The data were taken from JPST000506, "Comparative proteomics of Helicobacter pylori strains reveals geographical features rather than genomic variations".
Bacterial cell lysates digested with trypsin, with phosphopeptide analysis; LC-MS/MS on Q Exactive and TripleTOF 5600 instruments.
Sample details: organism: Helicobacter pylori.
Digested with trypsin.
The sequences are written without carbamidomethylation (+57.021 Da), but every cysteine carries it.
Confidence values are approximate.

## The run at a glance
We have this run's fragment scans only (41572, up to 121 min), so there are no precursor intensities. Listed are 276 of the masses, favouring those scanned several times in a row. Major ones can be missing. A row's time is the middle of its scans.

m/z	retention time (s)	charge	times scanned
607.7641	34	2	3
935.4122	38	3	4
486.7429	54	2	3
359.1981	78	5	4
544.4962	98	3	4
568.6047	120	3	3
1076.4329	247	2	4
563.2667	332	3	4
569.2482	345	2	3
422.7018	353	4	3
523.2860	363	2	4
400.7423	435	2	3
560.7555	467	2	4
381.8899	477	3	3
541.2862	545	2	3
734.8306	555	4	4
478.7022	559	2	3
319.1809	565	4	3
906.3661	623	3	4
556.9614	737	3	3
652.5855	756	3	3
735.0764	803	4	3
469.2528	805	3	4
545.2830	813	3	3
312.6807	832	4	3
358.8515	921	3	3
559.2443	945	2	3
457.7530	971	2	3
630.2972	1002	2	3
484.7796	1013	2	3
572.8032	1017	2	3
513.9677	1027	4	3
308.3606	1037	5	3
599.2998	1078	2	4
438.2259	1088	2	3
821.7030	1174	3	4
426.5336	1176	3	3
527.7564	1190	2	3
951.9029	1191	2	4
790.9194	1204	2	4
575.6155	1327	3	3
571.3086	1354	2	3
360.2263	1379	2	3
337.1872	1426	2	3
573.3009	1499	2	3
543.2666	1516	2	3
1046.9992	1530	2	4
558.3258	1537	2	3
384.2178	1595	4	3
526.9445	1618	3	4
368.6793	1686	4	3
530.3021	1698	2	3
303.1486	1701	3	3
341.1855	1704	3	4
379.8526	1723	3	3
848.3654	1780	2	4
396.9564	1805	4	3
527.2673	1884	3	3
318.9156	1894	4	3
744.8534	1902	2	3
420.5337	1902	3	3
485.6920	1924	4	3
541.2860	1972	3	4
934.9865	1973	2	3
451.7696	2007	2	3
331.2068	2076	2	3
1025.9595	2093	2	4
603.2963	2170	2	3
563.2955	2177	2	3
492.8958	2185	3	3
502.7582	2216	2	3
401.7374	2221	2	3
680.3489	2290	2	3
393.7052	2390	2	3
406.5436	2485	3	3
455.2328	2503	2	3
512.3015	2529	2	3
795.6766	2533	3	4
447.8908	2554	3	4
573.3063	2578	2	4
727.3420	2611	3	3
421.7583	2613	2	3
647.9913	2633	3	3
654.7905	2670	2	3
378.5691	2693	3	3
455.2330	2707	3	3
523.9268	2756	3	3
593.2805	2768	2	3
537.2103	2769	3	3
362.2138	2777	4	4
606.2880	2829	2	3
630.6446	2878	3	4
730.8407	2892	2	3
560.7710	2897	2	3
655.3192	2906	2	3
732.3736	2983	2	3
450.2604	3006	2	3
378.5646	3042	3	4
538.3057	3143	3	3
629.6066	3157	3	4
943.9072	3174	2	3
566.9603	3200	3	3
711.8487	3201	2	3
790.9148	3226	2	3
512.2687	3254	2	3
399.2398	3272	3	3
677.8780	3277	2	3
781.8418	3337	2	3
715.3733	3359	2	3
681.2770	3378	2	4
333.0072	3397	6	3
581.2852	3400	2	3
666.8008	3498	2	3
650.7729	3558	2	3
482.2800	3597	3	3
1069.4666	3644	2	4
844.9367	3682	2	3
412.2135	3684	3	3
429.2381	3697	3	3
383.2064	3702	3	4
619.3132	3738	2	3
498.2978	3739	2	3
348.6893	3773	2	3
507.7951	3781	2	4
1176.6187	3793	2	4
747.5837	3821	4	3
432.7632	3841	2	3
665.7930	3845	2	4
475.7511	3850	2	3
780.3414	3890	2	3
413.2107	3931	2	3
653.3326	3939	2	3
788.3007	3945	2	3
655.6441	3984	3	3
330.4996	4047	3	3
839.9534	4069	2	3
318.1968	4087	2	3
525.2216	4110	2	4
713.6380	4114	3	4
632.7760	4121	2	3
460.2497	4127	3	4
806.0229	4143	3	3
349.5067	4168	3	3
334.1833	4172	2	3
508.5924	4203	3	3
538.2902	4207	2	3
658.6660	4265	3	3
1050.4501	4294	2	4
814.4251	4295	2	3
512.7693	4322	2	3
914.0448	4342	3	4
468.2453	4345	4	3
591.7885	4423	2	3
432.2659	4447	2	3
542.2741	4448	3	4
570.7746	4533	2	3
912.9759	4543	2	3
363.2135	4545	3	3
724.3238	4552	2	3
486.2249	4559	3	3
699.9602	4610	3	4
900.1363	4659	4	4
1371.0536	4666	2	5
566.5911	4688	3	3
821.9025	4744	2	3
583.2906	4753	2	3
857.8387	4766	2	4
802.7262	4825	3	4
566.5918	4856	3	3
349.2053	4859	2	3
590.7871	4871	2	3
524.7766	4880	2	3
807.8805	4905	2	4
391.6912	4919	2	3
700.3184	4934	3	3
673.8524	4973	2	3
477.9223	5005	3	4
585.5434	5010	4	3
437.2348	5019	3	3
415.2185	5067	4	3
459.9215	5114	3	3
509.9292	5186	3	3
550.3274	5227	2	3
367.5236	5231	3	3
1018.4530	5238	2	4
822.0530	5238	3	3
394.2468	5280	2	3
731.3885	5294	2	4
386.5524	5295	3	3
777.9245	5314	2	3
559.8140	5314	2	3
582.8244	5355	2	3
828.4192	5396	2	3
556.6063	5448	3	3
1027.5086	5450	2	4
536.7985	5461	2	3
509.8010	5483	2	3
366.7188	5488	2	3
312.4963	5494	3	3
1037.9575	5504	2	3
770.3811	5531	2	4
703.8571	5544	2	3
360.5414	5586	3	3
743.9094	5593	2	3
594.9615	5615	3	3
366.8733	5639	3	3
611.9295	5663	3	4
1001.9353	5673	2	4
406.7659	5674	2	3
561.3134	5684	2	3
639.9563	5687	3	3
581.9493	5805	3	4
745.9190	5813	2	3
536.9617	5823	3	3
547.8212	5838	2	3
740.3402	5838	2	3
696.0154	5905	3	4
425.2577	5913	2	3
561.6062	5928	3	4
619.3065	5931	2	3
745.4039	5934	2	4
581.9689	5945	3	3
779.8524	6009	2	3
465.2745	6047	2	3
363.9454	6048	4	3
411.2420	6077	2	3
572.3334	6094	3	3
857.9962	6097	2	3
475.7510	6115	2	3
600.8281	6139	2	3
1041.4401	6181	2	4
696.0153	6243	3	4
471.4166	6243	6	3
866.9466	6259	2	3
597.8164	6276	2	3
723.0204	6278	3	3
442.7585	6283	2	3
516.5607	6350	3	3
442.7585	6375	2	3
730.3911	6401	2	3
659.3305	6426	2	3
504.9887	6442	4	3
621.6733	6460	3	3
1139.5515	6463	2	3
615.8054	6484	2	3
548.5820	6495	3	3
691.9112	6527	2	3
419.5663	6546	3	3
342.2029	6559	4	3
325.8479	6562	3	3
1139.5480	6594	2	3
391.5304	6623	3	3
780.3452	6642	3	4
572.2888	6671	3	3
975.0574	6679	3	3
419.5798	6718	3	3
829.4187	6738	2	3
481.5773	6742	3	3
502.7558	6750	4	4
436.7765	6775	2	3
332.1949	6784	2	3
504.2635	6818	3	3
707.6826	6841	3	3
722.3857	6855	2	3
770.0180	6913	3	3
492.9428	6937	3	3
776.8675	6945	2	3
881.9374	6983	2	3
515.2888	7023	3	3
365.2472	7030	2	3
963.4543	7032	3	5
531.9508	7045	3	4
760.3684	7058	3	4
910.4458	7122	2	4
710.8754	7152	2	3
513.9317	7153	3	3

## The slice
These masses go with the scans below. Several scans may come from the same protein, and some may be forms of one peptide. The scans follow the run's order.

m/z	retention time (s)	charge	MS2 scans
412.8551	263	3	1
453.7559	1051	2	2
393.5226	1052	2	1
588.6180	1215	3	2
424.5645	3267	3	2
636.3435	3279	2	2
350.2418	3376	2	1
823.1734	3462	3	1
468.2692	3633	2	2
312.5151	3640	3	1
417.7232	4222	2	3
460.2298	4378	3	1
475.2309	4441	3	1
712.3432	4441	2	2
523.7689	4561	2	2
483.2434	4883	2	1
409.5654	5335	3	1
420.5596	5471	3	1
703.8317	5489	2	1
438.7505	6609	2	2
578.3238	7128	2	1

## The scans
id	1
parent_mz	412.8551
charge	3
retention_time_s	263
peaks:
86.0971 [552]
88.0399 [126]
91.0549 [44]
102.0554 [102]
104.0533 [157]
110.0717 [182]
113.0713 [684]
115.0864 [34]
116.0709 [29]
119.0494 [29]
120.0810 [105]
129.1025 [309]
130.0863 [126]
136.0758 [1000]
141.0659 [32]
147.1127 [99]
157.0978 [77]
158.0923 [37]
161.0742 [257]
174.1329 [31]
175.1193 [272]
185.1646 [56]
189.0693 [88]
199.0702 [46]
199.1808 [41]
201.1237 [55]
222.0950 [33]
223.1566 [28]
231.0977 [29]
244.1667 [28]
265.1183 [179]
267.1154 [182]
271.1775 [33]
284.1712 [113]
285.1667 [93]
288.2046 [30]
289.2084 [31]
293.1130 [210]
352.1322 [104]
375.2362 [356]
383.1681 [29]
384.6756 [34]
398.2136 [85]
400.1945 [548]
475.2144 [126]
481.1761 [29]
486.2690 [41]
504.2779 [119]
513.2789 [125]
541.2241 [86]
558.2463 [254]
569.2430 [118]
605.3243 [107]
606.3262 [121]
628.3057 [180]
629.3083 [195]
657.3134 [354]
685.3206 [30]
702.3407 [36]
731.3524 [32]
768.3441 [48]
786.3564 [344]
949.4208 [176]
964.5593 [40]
Identified fragments: 147.11 y1 +K, 284.17 y2 +H, 398.21 y3 +N, 558.25 y4 +C, 657.31 y5 +V, 786.36 y6 +E, 949.42 y7 +Y, 475.21 y7++, 569.24 y9++ +GM, 157.10 b2 +VG, 130.09 y1-NH3, 541.22 y4-NH3, 768.34 y6-H2O, 384.68 y6-H2O++, 129.10 a2, 352.13 int(GMY), 481.18 int(GMYE), 102.06 imm E, 104.05 imm M, 110.07 imm H, 136.08 imm Y
Suggested sequence: VGMYEVCNHK (99%)
Source protein: Penicillin-binding protein 2 (mrdA, A0A7K1NZA7)
Looks chimeric with: RQDLDTESLR [z=3] - 175.12 y1, 285.17 b2, 288.20 y2, 375.24 y3, 400.19 b3, 504.28 y4, 513.28 b4, 605.32 y5, 628.31 b5

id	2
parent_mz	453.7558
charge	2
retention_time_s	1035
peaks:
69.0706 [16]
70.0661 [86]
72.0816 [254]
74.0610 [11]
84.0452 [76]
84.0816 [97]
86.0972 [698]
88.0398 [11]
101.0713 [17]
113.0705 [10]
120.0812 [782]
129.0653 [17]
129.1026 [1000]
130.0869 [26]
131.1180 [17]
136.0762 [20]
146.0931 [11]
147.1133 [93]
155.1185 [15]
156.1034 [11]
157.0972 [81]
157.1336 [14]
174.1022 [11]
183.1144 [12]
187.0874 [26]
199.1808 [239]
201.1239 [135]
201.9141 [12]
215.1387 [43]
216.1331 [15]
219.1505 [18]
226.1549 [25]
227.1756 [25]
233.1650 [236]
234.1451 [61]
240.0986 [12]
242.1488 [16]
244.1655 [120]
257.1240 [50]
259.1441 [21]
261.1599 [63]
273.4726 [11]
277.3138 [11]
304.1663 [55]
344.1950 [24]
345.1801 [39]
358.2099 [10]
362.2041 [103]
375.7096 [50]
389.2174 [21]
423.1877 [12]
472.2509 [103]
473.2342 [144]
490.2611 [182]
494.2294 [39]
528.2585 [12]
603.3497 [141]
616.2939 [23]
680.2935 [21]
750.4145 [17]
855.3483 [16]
Identified fragments: 147.11 y1 +K, 234.15 y2 +S, 362.20 y3 +Q, 490.26 y4 +Q, 603.35 y5 +L, 750.41 y6 +F, 375.71 y6++, 157.10 b2 +GV, 304.17 b3 +F, 130.09 y1-NH3, 216.13 y2-H2O, 344.20 y3-H2O, 345.18 y3-NH3, 472.25 y4-H2O, 473.23 y4-NH3, 129.10 a2, 233.17 int(FL-CO), 242.15 int(LQ), 257.12 int(QQ), 261.16 int(FL), 389.22 int(FLQ), 72.08 imm V, 84.05 imm Q-NH3, 84.08 imm K-NH3, 86.10 imm L/I, 101.07 imm Q, 120.08 imm F
Suggested sequence: GVFLQQSK (99%)
Source protein: LPP20 family lipoprotein (ECC12_00550, A0A438QEL2)

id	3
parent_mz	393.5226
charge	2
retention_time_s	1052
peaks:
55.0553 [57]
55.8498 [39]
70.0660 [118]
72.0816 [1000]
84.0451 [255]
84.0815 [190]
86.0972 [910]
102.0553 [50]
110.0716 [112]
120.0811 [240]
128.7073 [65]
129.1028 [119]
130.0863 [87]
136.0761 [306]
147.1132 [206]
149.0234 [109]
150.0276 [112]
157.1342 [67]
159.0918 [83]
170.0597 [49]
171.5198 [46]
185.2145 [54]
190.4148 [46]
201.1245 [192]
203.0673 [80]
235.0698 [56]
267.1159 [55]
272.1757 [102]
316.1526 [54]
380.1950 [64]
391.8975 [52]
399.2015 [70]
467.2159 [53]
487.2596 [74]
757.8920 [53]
Identified fragments: no ion series assigned
Suggested sequence: no peptide assigned

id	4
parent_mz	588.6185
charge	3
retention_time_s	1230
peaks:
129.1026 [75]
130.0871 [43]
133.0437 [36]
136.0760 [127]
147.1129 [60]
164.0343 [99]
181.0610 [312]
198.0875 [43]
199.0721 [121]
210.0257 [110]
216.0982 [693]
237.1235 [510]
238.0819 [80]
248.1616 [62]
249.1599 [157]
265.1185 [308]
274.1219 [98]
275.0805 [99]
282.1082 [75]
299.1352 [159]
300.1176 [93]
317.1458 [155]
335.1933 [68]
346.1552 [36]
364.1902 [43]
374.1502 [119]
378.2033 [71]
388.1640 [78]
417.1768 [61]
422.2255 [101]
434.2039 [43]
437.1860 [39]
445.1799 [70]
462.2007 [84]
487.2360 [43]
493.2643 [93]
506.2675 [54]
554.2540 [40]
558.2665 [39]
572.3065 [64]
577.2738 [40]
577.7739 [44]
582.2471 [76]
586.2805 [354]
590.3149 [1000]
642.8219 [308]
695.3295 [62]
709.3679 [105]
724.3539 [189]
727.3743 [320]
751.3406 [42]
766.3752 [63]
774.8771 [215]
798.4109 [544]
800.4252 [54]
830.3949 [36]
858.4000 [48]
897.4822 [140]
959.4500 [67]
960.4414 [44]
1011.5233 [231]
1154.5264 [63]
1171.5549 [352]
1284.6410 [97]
Identified fragments: 147.11 y1 +K, 335.19 y3 +TS, 493.26 y5 +SA, 724.35 y14++, 774.88 y15++ +T, 216.10 b2 +TN, 317.15 b3 +T, 129.10 y1-H2O, 130.09 y1-NH3, 558.27 y11-H2O++, 766.38 y15-NH3++, 198.09 b2-H2O, 199.07 b2-NH3, 299.14 b3-H2O, 300.12 b3-NH3, 136.08 imm Y
Suggested sequence: TNTQ[+0.9840]KGYLYGSGSATSK (45%)
Source protein: LPP20 family lipoprotein (ECC12_00550, A0A438QEL2), if the peptide is right

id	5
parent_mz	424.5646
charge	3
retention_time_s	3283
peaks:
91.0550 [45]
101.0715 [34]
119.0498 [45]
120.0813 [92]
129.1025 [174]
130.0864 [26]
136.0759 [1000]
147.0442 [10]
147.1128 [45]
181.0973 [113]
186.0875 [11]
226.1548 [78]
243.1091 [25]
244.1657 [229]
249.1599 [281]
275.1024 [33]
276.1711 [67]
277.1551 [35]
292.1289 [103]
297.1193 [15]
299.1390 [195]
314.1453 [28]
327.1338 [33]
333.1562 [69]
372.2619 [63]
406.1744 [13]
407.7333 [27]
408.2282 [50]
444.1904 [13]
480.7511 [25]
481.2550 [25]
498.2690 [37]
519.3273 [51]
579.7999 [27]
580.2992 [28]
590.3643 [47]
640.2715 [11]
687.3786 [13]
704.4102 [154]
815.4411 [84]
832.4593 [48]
Identified fragments: 147.11 y1 +K, 244.17 y2 +P, 372.26 y3 +K, 519.33 y4 +F, 590.36 y5 +A, 704.41 y6 +N, 832.46 y7 +Q, 498.27 y8++ +Y, 579.80 y9++ +Y, 277.16 b2 +IY, 129.10 y1-H2O, 130.09 y1-NH3, 226.15 y2-H2O, 687.38 y6-NH3, 815.44 y7-NH3, 408.23 y7-NH3++, 249.16 a2, 186.09 int(NA), 243.11 int(QN), 276.17 int(FK), 292.13 int(YQ), 299.14 int(YY-CO), 314.15 int(QNA), 327.13 int(YY), 333.16 int(NAF), 406.17 int(YQN), 101.07 imm Q, 120.08 imm F, 136.08 imm Y, 580.30 y9++ M+1
Suggested sequence: IYYQNAFKPK (99%)
Source protein: LPP20 family lipoprotein (ECC12_00550, A0A438QEL2)

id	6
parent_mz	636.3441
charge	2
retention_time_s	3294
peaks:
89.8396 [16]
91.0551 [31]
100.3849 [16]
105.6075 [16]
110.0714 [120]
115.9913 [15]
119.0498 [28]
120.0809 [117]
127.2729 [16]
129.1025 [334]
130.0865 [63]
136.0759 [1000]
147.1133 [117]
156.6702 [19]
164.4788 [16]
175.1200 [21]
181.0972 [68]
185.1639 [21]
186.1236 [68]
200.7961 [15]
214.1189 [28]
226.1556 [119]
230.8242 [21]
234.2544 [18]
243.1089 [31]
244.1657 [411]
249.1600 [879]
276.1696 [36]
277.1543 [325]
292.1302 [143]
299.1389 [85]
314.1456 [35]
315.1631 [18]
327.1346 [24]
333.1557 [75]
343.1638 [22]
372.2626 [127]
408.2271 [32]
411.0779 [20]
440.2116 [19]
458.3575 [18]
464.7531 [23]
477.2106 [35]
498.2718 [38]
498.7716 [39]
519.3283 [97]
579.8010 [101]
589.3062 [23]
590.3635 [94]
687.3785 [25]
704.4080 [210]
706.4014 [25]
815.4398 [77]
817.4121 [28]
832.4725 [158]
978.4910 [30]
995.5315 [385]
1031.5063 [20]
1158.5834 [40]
Same neutral mass as scan 5, at another charge and at about the same time. The peaks in common include that scan's y2, y3, y4, y5, y6, y7, y8++ and y9++.
Identified fragments: 147.11 y1 +K, 244.17 y2 +P, 372.26 y3 +K, 519.33 y4 +F, 590.36 y5 +A, 704.41 y6 +N, 832.47 y7 +Q, 995.53 y8 +Y, 498.27 y8++, 1158.58 y9 +Y, 579.80 y9++, 277.15 b2 +IY, 440.21 b3 +Y, 129.10 y1-H2O, 130.09 y1-NH3, 226.16 y2-H2O, 687.38 y6-NH3, 815.44 y7-NH3, 408.23 y7-NH3++, 978.49 y8-NH3, 249.16 a2, 243.11 int(QN), 276.17 int(FK), 292.13 int(YQ), 299.14 int(YY-CO), 314.15 int(QNA), 327.13 int(YY), 333.16 int(NAF), 477.21 int(YQNA), 120.08 imm F, 136.08 imm Y, 498.77 y8++ M+1
Suggested sequence: IYYQNAFKPK (99%)
Source protein: LPP20 family lipoprotein (ECC12_00550, A0A438QEL2)

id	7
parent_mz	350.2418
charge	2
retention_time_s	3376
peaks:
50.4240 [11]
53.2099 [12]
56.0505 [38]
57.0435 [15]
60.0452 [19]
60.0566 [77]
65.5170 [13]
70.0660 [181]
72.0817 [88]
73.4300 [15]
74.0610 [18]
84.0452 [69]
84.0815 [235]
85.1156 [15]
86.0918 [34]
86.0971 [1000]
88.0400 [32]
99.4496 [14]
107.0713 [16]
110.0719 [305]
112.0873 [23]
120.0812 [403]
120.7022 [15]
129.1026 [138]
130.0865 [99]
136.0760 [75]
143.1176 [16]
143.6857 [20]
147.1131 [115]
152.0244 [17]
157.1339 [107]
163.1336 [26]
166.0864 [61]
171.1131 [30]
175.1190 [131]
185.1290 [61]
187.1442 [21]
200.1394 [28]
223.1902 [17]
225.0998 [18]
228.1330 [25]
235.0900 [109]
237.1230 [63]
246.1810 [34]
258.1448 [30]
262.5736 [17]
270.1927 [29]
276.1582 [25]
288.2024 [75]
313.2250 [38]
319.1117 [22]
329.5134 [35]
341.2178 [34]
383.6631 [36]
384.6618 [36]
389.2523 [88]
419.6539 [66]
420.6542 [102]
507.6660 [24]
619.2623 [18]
Identified fragments: 147.11 y1 +K, 246.18 y2 +V, 171.11 b2 +LG, 228.13 b3 +G, 341.22 b4 +L, 129.10 y1-H2O, 130.09 y1-NH3, 143.12 a2, 200.14 a3, 313.23 a4, 72.08 imm V, 84.08 imm K-NH3, 86.10 imm L/I
Suggested sequence: LGGLLVK (45%)
Source protein: Penicillin-binding protein 2 (mrdA, A0A7K1NZA7), if the peptide is right

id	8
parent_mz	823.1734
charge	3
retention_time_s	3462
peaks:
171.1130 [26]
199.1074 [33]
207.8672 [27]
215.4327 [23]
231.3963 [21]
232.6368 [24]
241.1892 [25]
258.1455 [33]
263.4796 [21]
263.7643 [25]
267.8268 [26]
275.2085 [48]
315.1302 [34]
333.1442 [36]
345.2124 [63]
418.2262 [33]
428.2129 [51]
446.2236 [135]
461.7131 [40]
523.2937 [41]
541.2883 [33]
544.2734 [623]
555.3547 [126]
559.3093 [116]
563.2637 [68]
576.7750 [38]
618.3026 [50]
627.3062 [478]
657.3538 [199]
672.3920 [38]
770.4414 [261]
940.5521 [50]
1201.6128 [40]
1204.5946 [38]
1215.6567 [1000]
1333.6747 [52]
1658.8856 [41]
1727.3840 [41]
Identified fragments: no ion series assigned
Suggested sequence: unassigned

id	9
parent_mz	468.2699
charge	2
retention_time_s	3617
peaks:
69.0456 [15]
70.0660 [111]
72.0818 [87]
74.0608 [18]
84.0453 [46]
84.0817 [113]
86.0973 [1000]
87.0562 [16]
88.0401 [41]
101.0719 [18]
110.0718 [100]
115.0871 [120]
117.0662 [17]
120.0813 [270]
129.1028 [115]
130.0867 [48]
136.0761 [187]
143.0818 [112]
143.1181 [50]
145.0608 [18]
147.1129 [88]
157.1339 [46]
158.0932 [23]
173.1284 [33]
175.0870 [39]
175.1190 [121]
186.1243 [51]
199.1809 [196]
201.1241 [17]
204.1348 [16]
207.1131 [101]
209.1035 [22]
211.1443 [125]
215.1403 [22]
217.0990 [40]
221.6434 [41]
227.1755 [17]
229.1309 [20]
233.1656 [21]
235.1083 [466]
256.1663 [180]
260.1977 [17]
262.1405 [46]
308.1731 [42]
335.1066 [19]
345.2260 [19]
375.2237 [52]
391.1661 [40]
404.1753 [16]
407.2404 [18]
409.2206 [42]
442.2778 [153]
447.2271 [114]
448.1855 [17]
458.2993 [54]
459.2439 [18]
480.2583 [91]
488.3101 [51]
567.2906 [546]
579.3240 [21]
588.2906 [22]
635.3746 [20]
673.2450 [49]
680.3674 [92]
Identified fragments: 175.12 y1 +R, 409.22 y3 +YA, 480.26 y4 +A, 567.29 y5 +S, 143.08 b2 +AA, 256.17 b3 +L, 158.09 y1-NH3, 229.13 y2-NH3, 115.09 a2, 173.13 int(IS-CO), 199.18 int(LI-CO), 201.12 int(IS), 207.11 int(AY-CO), 227.18 int(LI), 235.11 int(AY), 86.10 imm L/I, 136.08 imm Y
Suggested sequence: AALISAYAR (99%)
Source protein: a variant or close relative of LPP20 family lipoprotein (ECC12_00550, A0A438QEL2)

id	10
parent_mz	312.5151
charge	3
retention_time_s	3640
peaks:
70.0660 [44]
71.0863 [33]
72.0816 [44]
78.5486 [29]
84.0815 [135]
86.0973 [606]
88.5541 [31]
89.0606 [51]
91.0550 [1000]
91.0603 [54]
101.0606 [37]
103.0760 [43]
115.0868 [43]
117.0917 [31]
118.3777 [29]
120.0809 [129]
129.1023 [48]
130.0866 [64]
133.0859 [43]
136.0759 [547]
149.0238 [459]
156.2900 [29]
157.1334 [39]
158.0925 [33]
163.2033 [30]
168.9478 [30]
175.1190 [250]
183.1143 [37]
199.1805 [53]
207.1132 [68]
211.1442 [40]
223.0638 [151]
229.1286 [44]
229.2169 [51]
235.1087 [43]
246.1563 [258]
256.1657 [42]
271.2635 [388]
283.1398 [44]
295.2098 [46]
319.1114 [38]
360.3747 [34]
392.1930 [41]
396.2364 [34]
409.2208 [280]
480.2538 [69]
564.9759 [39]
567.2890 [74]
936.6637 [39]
The same neutral mass as scan 9, in a different charge state and at about the same time. Shared peaks include that scan's b3, y1, y3, y4 and y5.
Identified fragments: 175.12 y1 +R, 246.16 y2 +A, 409.22 y3 +Y, 480.25 y4 +A, 567.29 y5 +S, 256.17 b3 +AAL, 158.09 y1-NH3, 229.13 y2-NH3, 392.19 y3-NH3, 115.09 a2, 86.10 imm L/I, 136.08 imm Y
Suggested sequence: AALISAYAR (99%)
Source protein: a variant or close relative of LPP20 family lipoprotein (ECC12_00550, A0A438QEL2)

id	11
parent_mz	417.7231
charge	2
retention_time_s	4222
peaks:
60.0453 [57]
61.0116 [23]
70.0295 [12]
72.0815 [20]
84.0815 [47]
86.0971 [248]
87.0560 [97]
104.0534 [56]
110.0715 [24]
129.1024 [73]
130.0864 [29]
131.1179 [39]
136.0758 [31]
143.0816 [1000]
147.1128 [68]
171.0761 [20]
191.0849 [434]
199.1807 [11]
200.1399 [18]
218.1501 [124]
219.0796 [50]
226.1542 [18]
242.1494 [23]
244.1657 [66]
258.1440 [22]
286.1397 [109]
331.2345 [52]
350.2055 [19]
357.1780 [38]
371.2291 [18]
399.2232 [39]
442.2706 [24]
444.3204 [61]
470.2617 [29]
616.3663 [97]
Identified fragments: 147.11 y1 +K, 218.15 y2 +A, 331.23 y3 +L, 444.32 y4 +L, 616.37 y6 +GD, 219.08 b2 +SM, 129.10 y1-H2O, 130.09 y1-NH3, 200.14 y2-H2O, 60.05 a1, 191.08 a2, 286.14 int(GDL), 399.22 int(GDLL), 84.08 imm K-NH3, 86.10 imm L/I, 104.05 imm M
Suggested sequence: SMGDLLAK (99%)
Source protein: LPP20 family lipoprotein (ECC12_00550, A0A438QEL2)

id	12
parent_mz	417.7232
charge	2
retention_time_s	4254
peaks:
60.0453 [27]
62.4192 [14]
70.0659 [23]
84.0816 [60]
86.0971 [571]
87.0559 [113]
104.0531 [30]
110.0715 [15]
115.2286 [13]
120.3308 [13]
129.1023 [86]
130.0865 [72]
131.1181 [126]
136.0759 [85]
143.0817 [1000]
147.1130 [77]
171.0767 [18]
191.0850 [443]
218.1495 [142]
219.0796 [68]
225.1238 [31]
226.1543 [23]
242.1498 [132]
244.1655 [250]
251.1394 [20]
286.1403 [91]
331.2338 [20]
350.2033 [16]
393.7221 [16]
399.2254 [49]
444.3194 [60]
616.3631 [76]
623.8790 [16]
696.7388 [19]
The same precursor as scan 11. Recurring here: that scan's b2, y1, y2, y3, y4 and y6.
Identified fragments: 147.11 y1 +K, 218.15 y2 +A, 331.23 y3 +L, 444.32 y4 +L, 616.36 y6 +GD, 219.08 b2 +SM, 129.10 y1-H2O, 130.09 y1-NH3, 60.05 a1, 191.09 a2, 286.14 int(GDL), 399.23 int(GDLL), 84.08 imm K-NH3, 86.10 imm L/I, 104.05 imm M
Suggested sequence: SMGDLLAK (99%)
Source protein: LPP20 family lipoprotein (ECC12_00550, A0A438QEL2)

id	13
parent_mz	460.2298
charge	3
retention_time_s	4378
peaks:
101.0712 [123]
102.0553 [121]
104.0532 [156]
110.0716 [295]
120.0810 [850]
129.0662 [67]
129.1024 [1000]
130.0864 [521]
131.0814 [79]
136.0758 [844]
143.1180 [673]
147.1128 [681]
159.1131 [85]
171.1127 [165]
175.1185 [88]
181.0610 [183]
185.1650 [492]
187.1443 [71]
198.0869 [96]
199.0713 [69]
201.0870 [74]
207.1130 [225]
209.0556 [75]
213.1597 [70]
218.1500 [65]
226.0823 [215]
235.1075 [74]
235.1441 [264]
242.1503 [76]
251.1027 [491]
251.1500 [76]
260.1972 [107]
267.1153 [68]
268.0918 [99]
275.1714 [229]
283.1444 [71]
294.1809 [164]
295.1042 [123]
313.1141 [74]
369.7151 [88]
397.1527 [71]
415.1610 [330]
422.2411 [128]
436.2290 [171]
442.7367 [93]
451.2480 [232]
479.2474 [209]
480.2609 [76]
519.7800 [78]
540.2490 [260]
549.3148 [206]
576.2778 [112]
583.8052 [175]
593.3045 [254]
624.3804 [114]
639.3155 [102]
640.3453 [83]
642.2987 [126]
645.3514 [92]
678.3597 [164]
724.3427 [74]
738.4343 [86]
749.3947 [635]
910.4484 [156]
Identified fragments: 147.11 y1 +K, 260.20 y2 +I, 187.14 y3++ +L, 624.38 y5 +HN, 369.72 y6++ +N, 451.25 y7++ +Y, 129.10 y1-H2O, 130.09 y1-NH3, 442.74 y7-NH3++, 226.08 b2-H2O, 313.11 b3-H2O, 102.06 a1, 110.07 imm H, 120.08 imm F, 136.08 imm Y
Suggested sequence: ENSFYNHNLIK (99%)
Source protein: Penicillin-binding protein 2 (mrdA, A0A7K1NZA7)
Looks chimeric with: AVAEIFNR [z=2] - 171.11 b2, 175.12 y1, 242.15 b3, 436.23 y3, 549.31 y4, 678.36 y5, 749.39 y6

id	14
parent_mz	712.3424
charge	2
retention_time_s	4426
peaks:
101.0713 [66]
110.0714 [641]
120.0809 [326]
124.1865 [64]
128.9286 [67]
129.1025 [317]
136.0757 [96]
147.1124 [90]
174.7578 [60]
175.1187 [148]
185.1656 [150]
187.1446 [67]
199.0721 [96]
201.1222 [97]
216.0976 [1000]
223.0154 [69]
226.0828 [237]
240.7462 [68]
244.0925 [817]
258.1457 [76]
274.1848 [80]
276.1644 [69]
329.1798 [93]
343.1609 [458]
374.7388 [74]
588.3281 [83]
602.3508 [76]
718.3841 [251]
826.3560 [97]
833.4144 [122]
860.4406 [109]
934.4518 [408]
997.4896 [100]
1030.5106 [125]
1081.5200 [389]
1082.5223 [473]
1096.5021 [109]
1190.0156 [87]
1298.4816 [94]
Identified fragments: 175.12 y1 +R, 276.16 y2 +T, 718.38 y7, 833.41 y8 +D, 934.45 y9 +T, 1081.52 y10 +F, 244.09 b2 +NE, 343.16 b3 +V, 226.08 b2-H2O, 216.10 a2, 120.08 imm F, 1082.52 y10 M+1
Suggested sequence: NEVFTDSANGITR (99%)
Source protein: LPP20 family lipoprotein (ECC12_00550, A0A438QEL2)

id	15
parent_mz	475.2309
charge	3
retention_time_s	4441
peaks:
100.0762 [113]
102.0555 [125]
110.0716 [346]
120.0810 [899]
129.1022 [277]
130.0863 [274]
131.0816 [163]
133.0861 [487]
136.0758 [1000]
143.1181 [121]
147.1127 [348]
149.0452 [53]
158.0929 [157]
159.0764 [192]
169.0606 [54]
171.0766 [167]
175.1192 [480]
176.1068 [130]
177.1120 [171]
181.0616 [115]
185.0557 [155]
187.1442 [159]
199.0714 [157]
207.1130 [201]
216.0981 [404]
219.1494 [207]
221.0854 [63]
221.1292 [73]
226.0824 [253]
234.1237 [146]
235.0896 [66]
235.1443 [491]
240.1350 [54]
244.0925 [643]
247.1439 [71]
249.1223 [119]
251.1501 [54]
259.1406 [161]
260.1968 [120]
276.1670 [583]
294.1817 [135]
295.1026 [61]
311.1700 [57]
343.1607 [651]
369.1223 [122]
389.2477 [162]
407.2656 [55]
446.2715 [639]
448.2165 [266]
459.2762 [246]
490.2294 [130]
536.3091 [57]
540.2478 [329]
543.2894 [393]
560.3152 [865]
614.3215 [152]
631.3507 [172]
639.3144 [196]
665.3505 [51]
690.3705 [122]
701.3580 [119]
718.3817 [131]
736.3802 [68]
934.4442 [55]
Same neutral mass as scan 14, in a different charge state and at about the same time. Shared peaks include scan 14's b2, b3, y1, y2 and y7.
Identified fragments: 175.12 y1 +R, 276.17 y2 +T, 389.25 y3 +I, 446.27 y4 +G, 560.32 y5 +N, 631.35 y6 +A, 718.38 y7 +S, 244.09 b2 +NE, 343.16 b3 +V, 490.23 b4 +F, 158.09 y1-NH3, 259.14 y2-NH3, 543.29 y5-NH3, 614.32 y6-NH3, 701.36 y7-NH3, 226.08 b2-H2O, 216.10 a2, 131.08 int(SA-CO), 159.08 int(SA), 219.15 int(VF-CO), 221.13 int(FT-CO), 247.14 int(VF), 249.12 int(FT), 102.06 imm E, 120.08 imm F
Suggested sequence: NEVFTDSANGITR (99%)
Source protein: LPP20 family lipoprotein (ECC12_00550, A0A438QEL2)

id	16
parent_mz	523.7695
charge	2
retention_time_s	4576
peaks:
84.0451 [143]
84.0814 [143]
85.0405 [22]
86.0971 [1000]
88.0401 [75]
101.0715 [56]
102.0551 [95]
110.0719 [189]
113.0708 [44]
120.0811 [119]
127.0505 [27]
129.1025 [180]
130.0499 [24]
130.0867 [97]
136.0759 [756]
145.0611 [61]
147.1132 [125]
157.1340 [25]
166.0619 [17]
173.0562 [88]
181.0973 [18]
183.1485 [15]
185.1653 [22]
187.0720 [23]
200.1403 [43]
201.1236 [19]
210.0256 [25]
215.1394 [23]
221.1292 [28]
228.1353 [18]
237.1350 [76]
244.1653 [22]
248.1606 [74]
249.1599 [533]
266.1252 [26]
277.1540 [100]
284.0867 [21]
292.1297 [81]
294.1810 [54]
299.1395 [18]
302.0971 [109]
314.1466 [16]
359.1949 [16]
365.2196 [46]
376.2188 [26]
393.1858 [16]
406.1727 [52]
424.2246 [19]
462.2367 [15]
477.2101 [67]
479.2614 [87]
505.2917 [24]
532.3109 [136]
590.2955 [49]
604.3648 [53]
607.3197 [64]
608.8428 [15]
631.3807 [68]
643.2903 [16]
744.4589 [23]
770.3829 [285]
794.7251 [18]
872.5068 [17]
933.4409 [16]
Against scan 5, this peptide measures about 225.15 Da lighter. Shared peaks include scan 5's b2 and y1. Moved by the same mass: that scan's y4 to 294.18 (y2 here), y5 to 365.22 (y3 here), y6 to 479.26 (y4 here), y7 to 607.32 (y5 here).
Identified fragments: 147.11 y1 +K, 294.18 y2 +F, 365.22 y3 +A, 479.26 y4 +N, 607.32 y5 +Q, 770.38 y6 +Y, 933.44 y7 +Y, 277.15 b2 +IY, 129.10 y1-H2O, 130.09 y1-NH3, 462.24 y4-NH3, 590.30 y5-NH3, 249.16 a2, 292.13 int(YQ), 314.15 int(QNA), 406.17 int(YQN), 477.21 int(YQNA), 84.05 imm Q-NH3, 84.08 imm K-NH3, 86.10 imm L/I, 101.07 imm Q, 120.08 imm F, 136.08 imm Y
Suggested sequence: IYYQNAFK (99%)
Source protein: LPP20 family lipoprotein (ECC12_00550, A0A438QEL2)

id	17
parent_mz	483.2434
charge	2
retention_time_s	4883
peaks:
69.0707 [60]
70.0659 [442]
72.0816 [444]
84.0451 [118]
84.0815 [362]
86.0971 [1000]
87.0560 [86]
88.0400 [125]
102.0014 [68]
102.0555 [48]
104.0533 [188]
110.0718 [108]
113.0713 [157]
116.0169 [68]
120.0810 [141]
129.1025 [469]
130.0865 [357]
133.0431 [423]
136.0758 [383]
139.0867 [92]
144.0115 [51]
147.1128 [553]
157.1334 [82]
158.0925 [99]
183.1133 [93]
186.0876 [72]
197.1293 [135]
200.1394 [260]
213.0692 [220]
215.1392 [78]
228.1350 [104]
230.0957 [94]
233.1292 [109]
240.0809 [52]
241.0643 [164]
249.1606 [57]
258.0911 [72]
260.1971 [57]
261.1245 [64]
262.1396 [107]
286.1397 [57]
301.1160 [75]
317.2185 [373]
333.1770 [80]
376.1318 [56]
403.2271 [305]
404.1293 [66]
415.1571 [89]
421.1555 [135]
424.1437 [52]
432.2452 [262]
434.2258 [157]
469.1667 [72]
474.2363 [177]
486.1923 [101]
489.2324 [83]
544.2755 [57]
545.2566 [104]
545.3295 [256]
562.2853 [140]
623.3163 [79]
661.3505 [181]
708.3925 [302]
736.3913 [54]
Identified fragments: 147.11 y1 +K, 260.20 y2 +L, 317.22 y3 +G, 432.25 y4 +D, 545.33 y5 +L, 708.39 y6 +Y, 403.23 y7++ +P, 258.09 b2 +CP, 421.16 b3 +Y, 129.10 y1-H2O, 130.09 y1-NH3, 240.08 b2-H2O, 133.04 a1, 230.10 a2, 474.24 parent-H2O++, 233.13 int(PY-CO), 261.12 int(PY), 286.14 int(LDG), 489.23 int(PYLD), 70.07 imm P, 84.08 imm K-NH3, 86.10 imm L/I, 88.04 imm D, 136.08 imm Y
Suggested sequence: CPYLDGLK (99%)
Source protein: Cag pathogenicity island protein 19 (cag19, A0A2Z5W646)
Looks chimeric with: NANDAIGMVQTADK [z=3] - 186.09 b2, 262.14 y2, 333.18 y3, 415.16 b4, 434.23 y4, 486.19 b5, 562.29 y5, 661.35 y6

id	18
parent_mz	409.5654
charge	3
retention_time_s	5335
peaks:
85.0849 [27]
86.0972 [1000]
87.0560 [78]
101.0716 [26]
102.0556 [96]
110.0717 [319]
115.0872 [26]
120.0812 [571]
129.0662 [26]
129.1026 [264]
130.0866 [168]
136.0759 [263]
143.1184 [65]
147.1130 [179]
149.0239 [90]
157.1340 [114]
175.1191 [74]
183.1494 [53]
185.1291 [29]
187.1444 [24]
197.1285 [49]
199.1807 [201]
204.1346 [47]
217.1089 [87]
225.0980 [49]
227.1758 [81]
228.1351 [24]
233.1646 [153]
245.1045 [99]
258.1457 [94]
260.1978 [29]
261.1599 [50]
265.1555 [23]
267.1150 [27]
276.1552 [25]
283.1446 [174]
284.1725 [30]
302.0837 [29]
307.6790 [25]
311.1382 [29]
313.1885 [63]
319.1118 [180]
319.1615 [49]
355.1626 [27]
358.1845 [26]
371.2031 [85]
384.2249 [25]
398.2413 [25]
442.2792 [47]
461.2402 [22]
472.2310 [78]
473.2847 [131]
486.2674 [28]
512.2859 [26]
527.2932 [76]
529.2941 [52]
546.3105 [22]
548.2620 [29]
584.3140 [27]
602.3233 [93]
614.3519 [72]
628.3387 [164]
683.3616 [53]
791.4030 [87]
Identified fragments: 175.12 y1 +R, 473.28 y4 +GQL, 602.32 y5 +E, 185.13 b2 +AI, 313.19 b3 +Q, 384.22 b4 +A, 512.29 b5 +Q, 584.31 y5-H2O, 157.13 a2, 86.10 imm L/I, 101.07 imm Q, 102.06 imm E
Suggested sequence: AIQAQIEGQLR (99%)
Source protein: Cag pathogenicity island protein 19 (cag19, A0A2Z5W646)

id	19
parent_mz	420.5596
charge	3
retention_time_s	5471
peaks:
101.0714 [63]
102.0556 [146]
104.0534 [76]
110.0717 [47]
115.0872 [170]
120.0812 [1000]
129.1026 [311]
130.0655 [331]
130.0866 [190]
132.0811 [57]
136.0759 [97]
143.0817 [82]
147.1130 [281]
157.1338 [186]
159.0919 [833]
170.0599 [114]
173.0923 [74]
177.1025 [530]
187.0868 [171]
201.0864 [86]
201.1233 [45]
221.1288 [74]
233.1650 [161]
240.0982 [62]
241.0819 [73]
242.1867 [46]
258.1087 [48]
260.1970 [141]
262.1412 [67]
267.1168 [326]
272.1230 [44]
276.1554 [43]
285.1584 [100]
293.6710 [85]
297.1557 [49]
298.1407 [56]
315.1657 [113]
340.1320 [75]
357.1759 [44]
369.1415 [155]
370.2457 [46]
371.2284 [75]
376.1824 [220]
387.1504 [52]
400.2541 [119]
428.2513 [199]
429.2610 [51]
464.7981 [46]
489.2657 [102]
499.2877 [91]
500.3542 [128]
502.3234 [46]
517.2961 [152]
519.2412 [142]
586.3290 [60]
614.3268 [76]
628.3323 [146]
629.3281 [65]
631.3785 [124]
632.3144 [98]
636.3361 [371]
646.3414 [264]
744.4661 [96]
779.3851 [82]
Identified fragments: 147.11 y1 +K, 260.20 y2 +L, 517.30 y4 +EQ, 646.34 y5 +E, 315.17 b3 +KAD, 428.25 b4 +L, 614.33 b5 +W, 129.10 y1-H2O, 130.09 y1-NH3, 242.19 y2-H2O, 370.25 y3-H2O, 371.23 y3-NH3, 499.29 y4-H2O, 628.33 y5-H2O, 297.16 b3-H2O, 298.14 b3-NH3, 400.25 a4, 369.14 int(EEQ-H2O), 387.15 int(EEQ), 101.07 imm Q, 102.06 imm E, 159.09 imm W
Suggested sequence: KADLWEEQLK (99%)
Source protein: Cag pathogenicity island protein 19 (cag19, A0A2Z5W646)

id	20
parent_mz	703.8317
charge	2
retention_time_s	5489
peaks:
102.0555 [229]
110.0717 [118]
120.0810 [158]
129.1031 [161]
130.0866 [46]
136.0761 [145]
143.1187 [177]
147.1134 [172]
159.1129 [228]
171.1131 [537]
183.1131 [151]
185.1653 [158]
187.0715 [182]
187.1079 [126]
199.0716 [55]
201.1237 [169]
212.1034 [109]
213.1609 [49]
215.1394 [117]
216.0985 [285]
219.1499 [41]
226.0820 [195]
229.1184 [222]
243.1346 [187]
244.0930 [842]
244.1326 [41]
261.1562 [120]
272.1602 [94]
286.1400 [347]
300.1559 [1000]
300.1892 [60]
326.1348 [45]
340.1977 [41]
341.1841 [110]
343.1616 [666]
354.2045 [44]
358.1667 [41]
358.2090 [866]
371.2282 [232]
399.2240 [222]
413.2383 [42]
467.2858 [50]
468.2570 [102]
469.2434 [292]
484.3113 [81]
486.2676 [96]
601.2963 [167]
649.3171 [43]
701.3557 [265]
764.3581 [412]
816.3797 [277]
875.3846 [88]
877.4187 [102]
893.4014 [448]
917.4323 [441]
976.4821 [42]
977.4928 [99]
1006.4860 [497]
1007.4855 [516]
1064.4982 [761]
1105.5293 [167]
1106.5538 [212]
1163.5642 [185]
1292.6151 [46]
Compared with scan 14, this peptide measures about 17.02 Da lighter. The peaks in common include that scan's b2 and b3. Moved by the same mass: that scan's y7 to 701.36, y8 to 816.38, y9 to 917.43, y10 to 1064.50.
Identified fragments: 701.36 y7, 816.38 y8 +D, 917.43 y9 +T, 1064.50 y10 +F, 1163.56 y11 +V, 1292.62 y12 +E, 244.09 b2 +NE, 343.16 b3 +V, 226.08 b2-H2O, 326.13 b3-NH3, 216.10 a2, 272.16 int(GIT), 102.06 imm E, 120.08 imm F
Suggested sequence: NEVFTDSAN[-17.0265]GITR (65%)
Source protein: LPP20 family lipoprotein (ECC12_00550, A0A438QEL2), if the peptide is right

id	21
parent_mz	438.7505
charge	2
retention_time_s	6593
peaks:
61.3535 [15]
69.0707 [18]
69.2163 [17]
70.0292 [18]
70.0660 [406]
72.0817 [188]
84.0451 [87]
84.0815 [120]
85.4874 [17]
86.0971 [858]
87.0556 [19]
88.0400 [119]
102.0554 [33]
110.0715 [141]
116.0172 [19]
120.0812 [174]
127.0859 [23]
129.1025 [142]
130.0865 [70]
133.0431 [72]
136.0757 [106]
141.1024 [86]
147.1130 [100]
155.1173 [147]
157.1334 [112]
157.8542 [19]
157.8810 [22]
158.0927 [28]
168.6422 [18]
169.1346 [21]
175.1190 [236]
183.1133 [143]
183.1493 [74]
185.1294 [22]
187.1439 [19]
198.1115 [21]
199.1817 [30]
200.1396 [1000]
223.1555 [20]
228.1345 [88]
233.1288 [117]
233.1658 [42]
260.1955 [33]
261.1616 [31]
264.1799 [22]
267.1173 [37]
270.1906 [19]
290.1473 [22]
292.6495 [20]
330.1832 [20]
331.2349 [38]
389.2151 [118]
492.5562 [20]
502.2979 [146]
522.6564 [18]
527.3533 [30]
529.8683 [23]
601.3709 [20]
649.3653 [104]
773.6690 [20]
Identified fragments: 175.12 y1 +R, 290.15 y2 +D, 389.22 y3 +V, 502.30 y4 +I, 649.37 y5 +F, 228.13 b2 +NI, 158.09 y1-NH3, 87.06 a1, 200.14 a2, 233.17 int(IF-CO), 261.16 int(IF), 72.08 imm V, 86.10 imm L/I, 88.04 imm D, 120.08 imm F
Suggested sequence: NIFIVDR (95%)
Source protein: Phosphoribosyltransferase (B0X56_04280, A0A2T6SR47)

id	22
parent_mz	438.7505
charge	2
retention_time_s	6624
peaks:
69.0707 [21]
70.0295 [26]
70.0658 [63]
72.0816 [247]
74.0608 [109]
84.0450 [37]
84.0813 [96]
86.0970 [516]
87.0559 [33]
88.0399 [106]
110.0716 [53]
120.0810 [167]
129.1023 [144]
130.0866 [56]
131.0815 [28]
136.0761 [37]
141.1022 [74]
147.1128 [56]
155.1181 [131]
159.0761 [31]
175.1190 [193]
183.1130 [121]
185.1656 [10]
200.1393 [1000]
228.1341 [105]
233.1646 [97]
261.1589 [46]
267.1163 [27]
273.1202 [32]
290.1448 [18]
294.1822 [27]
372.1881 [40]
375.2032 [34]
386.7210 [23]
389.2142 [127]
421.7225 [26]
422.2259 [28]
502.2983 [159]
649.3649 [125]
The same precursor as scan 21. Shared peaks include scan 21's b2, y1, y2, y3, y4 and y5.
Identified fragments: 175.12 y1 +R, 290.14 y2 +D, 389.21 y3 +V, 502.30 y4 +I, 649.36 y5 +F, 228.13 b2 +NI, 375.20 b3 +F, 273.12 y2-NH3, 372.19 y3-NH3, 87.06 a1, 200.14 a2, 233.16 int(IF-CO), 261.16 int(IF), 72.08 imm V, 86.10 imm L/I, 88.04 imm D, 120.08 imm F
Suggested sequence: NIFIVDR (99%)
Source protein: Phosphoribosyltransferase (B0X56_04280, A0A2T6SR47)

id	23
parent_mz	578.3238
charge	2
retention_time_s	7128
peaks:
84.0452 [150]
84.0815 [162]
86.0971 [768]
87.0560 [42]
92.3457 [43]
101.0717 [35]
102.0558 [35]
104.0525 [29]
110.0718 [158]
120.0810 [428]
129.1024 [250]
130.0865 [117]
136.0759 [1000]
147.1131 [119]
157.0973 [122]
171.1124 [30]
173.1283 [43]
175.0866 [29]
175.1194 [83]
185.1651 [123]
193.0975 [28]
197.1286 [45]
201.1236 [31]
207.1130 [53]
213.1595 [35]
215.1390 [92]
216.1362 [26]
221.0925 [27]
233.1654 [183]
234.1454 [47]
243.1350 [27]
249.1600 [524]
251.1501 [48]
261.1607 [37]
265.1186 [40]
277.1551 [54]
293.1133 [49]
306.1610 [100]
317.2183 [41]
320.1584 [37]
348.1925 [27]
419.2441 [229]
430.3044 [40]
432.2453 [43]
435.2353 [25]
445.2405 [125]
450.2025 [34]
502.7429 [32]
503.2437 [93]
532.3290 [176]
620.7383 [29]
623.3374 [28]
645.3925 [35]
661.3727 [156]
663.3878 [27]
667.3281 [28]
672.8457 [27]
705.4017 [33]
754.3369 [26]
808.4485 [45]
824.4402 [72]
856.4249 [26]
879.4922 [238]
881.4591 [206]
Identified fragments: 147.11 y1 +K, 317.22 y3 +GI, 430.30 y4 +I, 645.39 y6 +NT, 808.45 y7 +Y, 879.49 y8 +A, 277.16 b2 +YI, 348.19 b3 +A, 129.10 y1-H2O, 130.09 y1-NH3, 249.16 a2, 171.11 int(IG), 197.13 int(TI-H2O), 215.14 int(TI), 84.08 imm K-NH3, 86.10 imm L/I, 87.06 imm N, 136.08 imm Y
Suggested sequence: YIAYNTIGIK (99%)
Source protein: Cag pathogenicity island protein 19 (cag19, A0A2Z5W646)

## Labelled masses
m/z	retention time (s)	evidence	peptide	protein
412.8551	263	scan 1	VGMYEVCNHK	mrdA
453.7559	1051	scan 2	GVFLQQSK	LPP20 family lipoprotein (A0A438QEL2)
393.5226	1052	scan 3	unassigned	-
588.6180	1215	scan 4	TNTQ[+0.9840]KGYLYGSGSATSK (only a guess)	LPP20 family lipoprotein (A0A438QEL2), if the peptide is right
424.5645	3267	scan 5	IYYQNAFKPK	LPP20 family lipoprotein (A0A438QEL2)
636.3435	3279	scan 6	IYYQNAFKPK	LPP20 family lipoprotein (A0A438QEL2)
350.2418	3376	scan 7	LGGLLVK (only a guess)	mrdA, if the peptide is right
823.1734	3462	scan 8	unassigned	-
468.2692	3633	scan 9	AALISAYAR	a variant or close relative of LPP20 family lipoprotein (A0A438QEL2)
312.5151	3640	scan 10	AALISAYAR	a variant or close relative of LPP20 family lipoprotein (A0A438QEL2)
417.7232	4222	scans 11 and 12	SMGDLLAK	LPP20 family lipoprotein (A0A438QEL2)
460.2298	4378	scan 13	ENSFYNHNLIK	mrdA
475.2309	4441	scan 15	NEVFTDSANGITR	LPP20 family lipoprotein (A0A438QEL2)
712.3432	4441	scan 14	NEVFTDSANGITR	LPP20 family lipoprotein (A0A438QEL2)
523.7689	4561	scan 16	IYYQNAFK	LPP20 family lipoprotein (A0A438QEL2)
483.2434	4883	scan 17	CPYLDGLK	cag19
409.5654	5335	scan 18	AIQAQIEGQLR	cag19
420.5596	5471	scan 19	KADLWEEQLK	cag19
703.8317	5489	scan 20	NEVFTDSAN[-17.0265]GITR (uncertain)	LPP20 family lipoprotein (A0A438QEL2), if the peptide is right
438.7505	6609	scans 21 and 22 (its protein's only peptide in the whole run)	NIFIVDR	Phosphoribosyltransferase (A0A2T6SR47) (rests on one peptide)
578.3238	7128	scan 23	YIAYNTIGIK	cag19

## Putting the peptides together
- Scans 1 and 13: 2 peptides of Penicillin-binding protein 2 (mrdA, A0A7K1NZA7). These scans cover residues 110-120 and 486-495 of its 591 residues. Scan 7 may belong here too.
- Scans 2, 5, 6, 9, 10, 11, 12, 14, 15 and 16: 6 peptides of LPP20 family lipoprotein (ECC12_00550, A0A438QEL2) or of its close relatives. Scans 4 and 20 may belong here too.
- Scans 17, 18, 19 and 23: 4 peptides of Cag pathogenicity island protein 19 (cag19, A0A2Z5W646). These scans cover residues 62-72, 198-207, 273-280 and 355-364 of its 382 residues.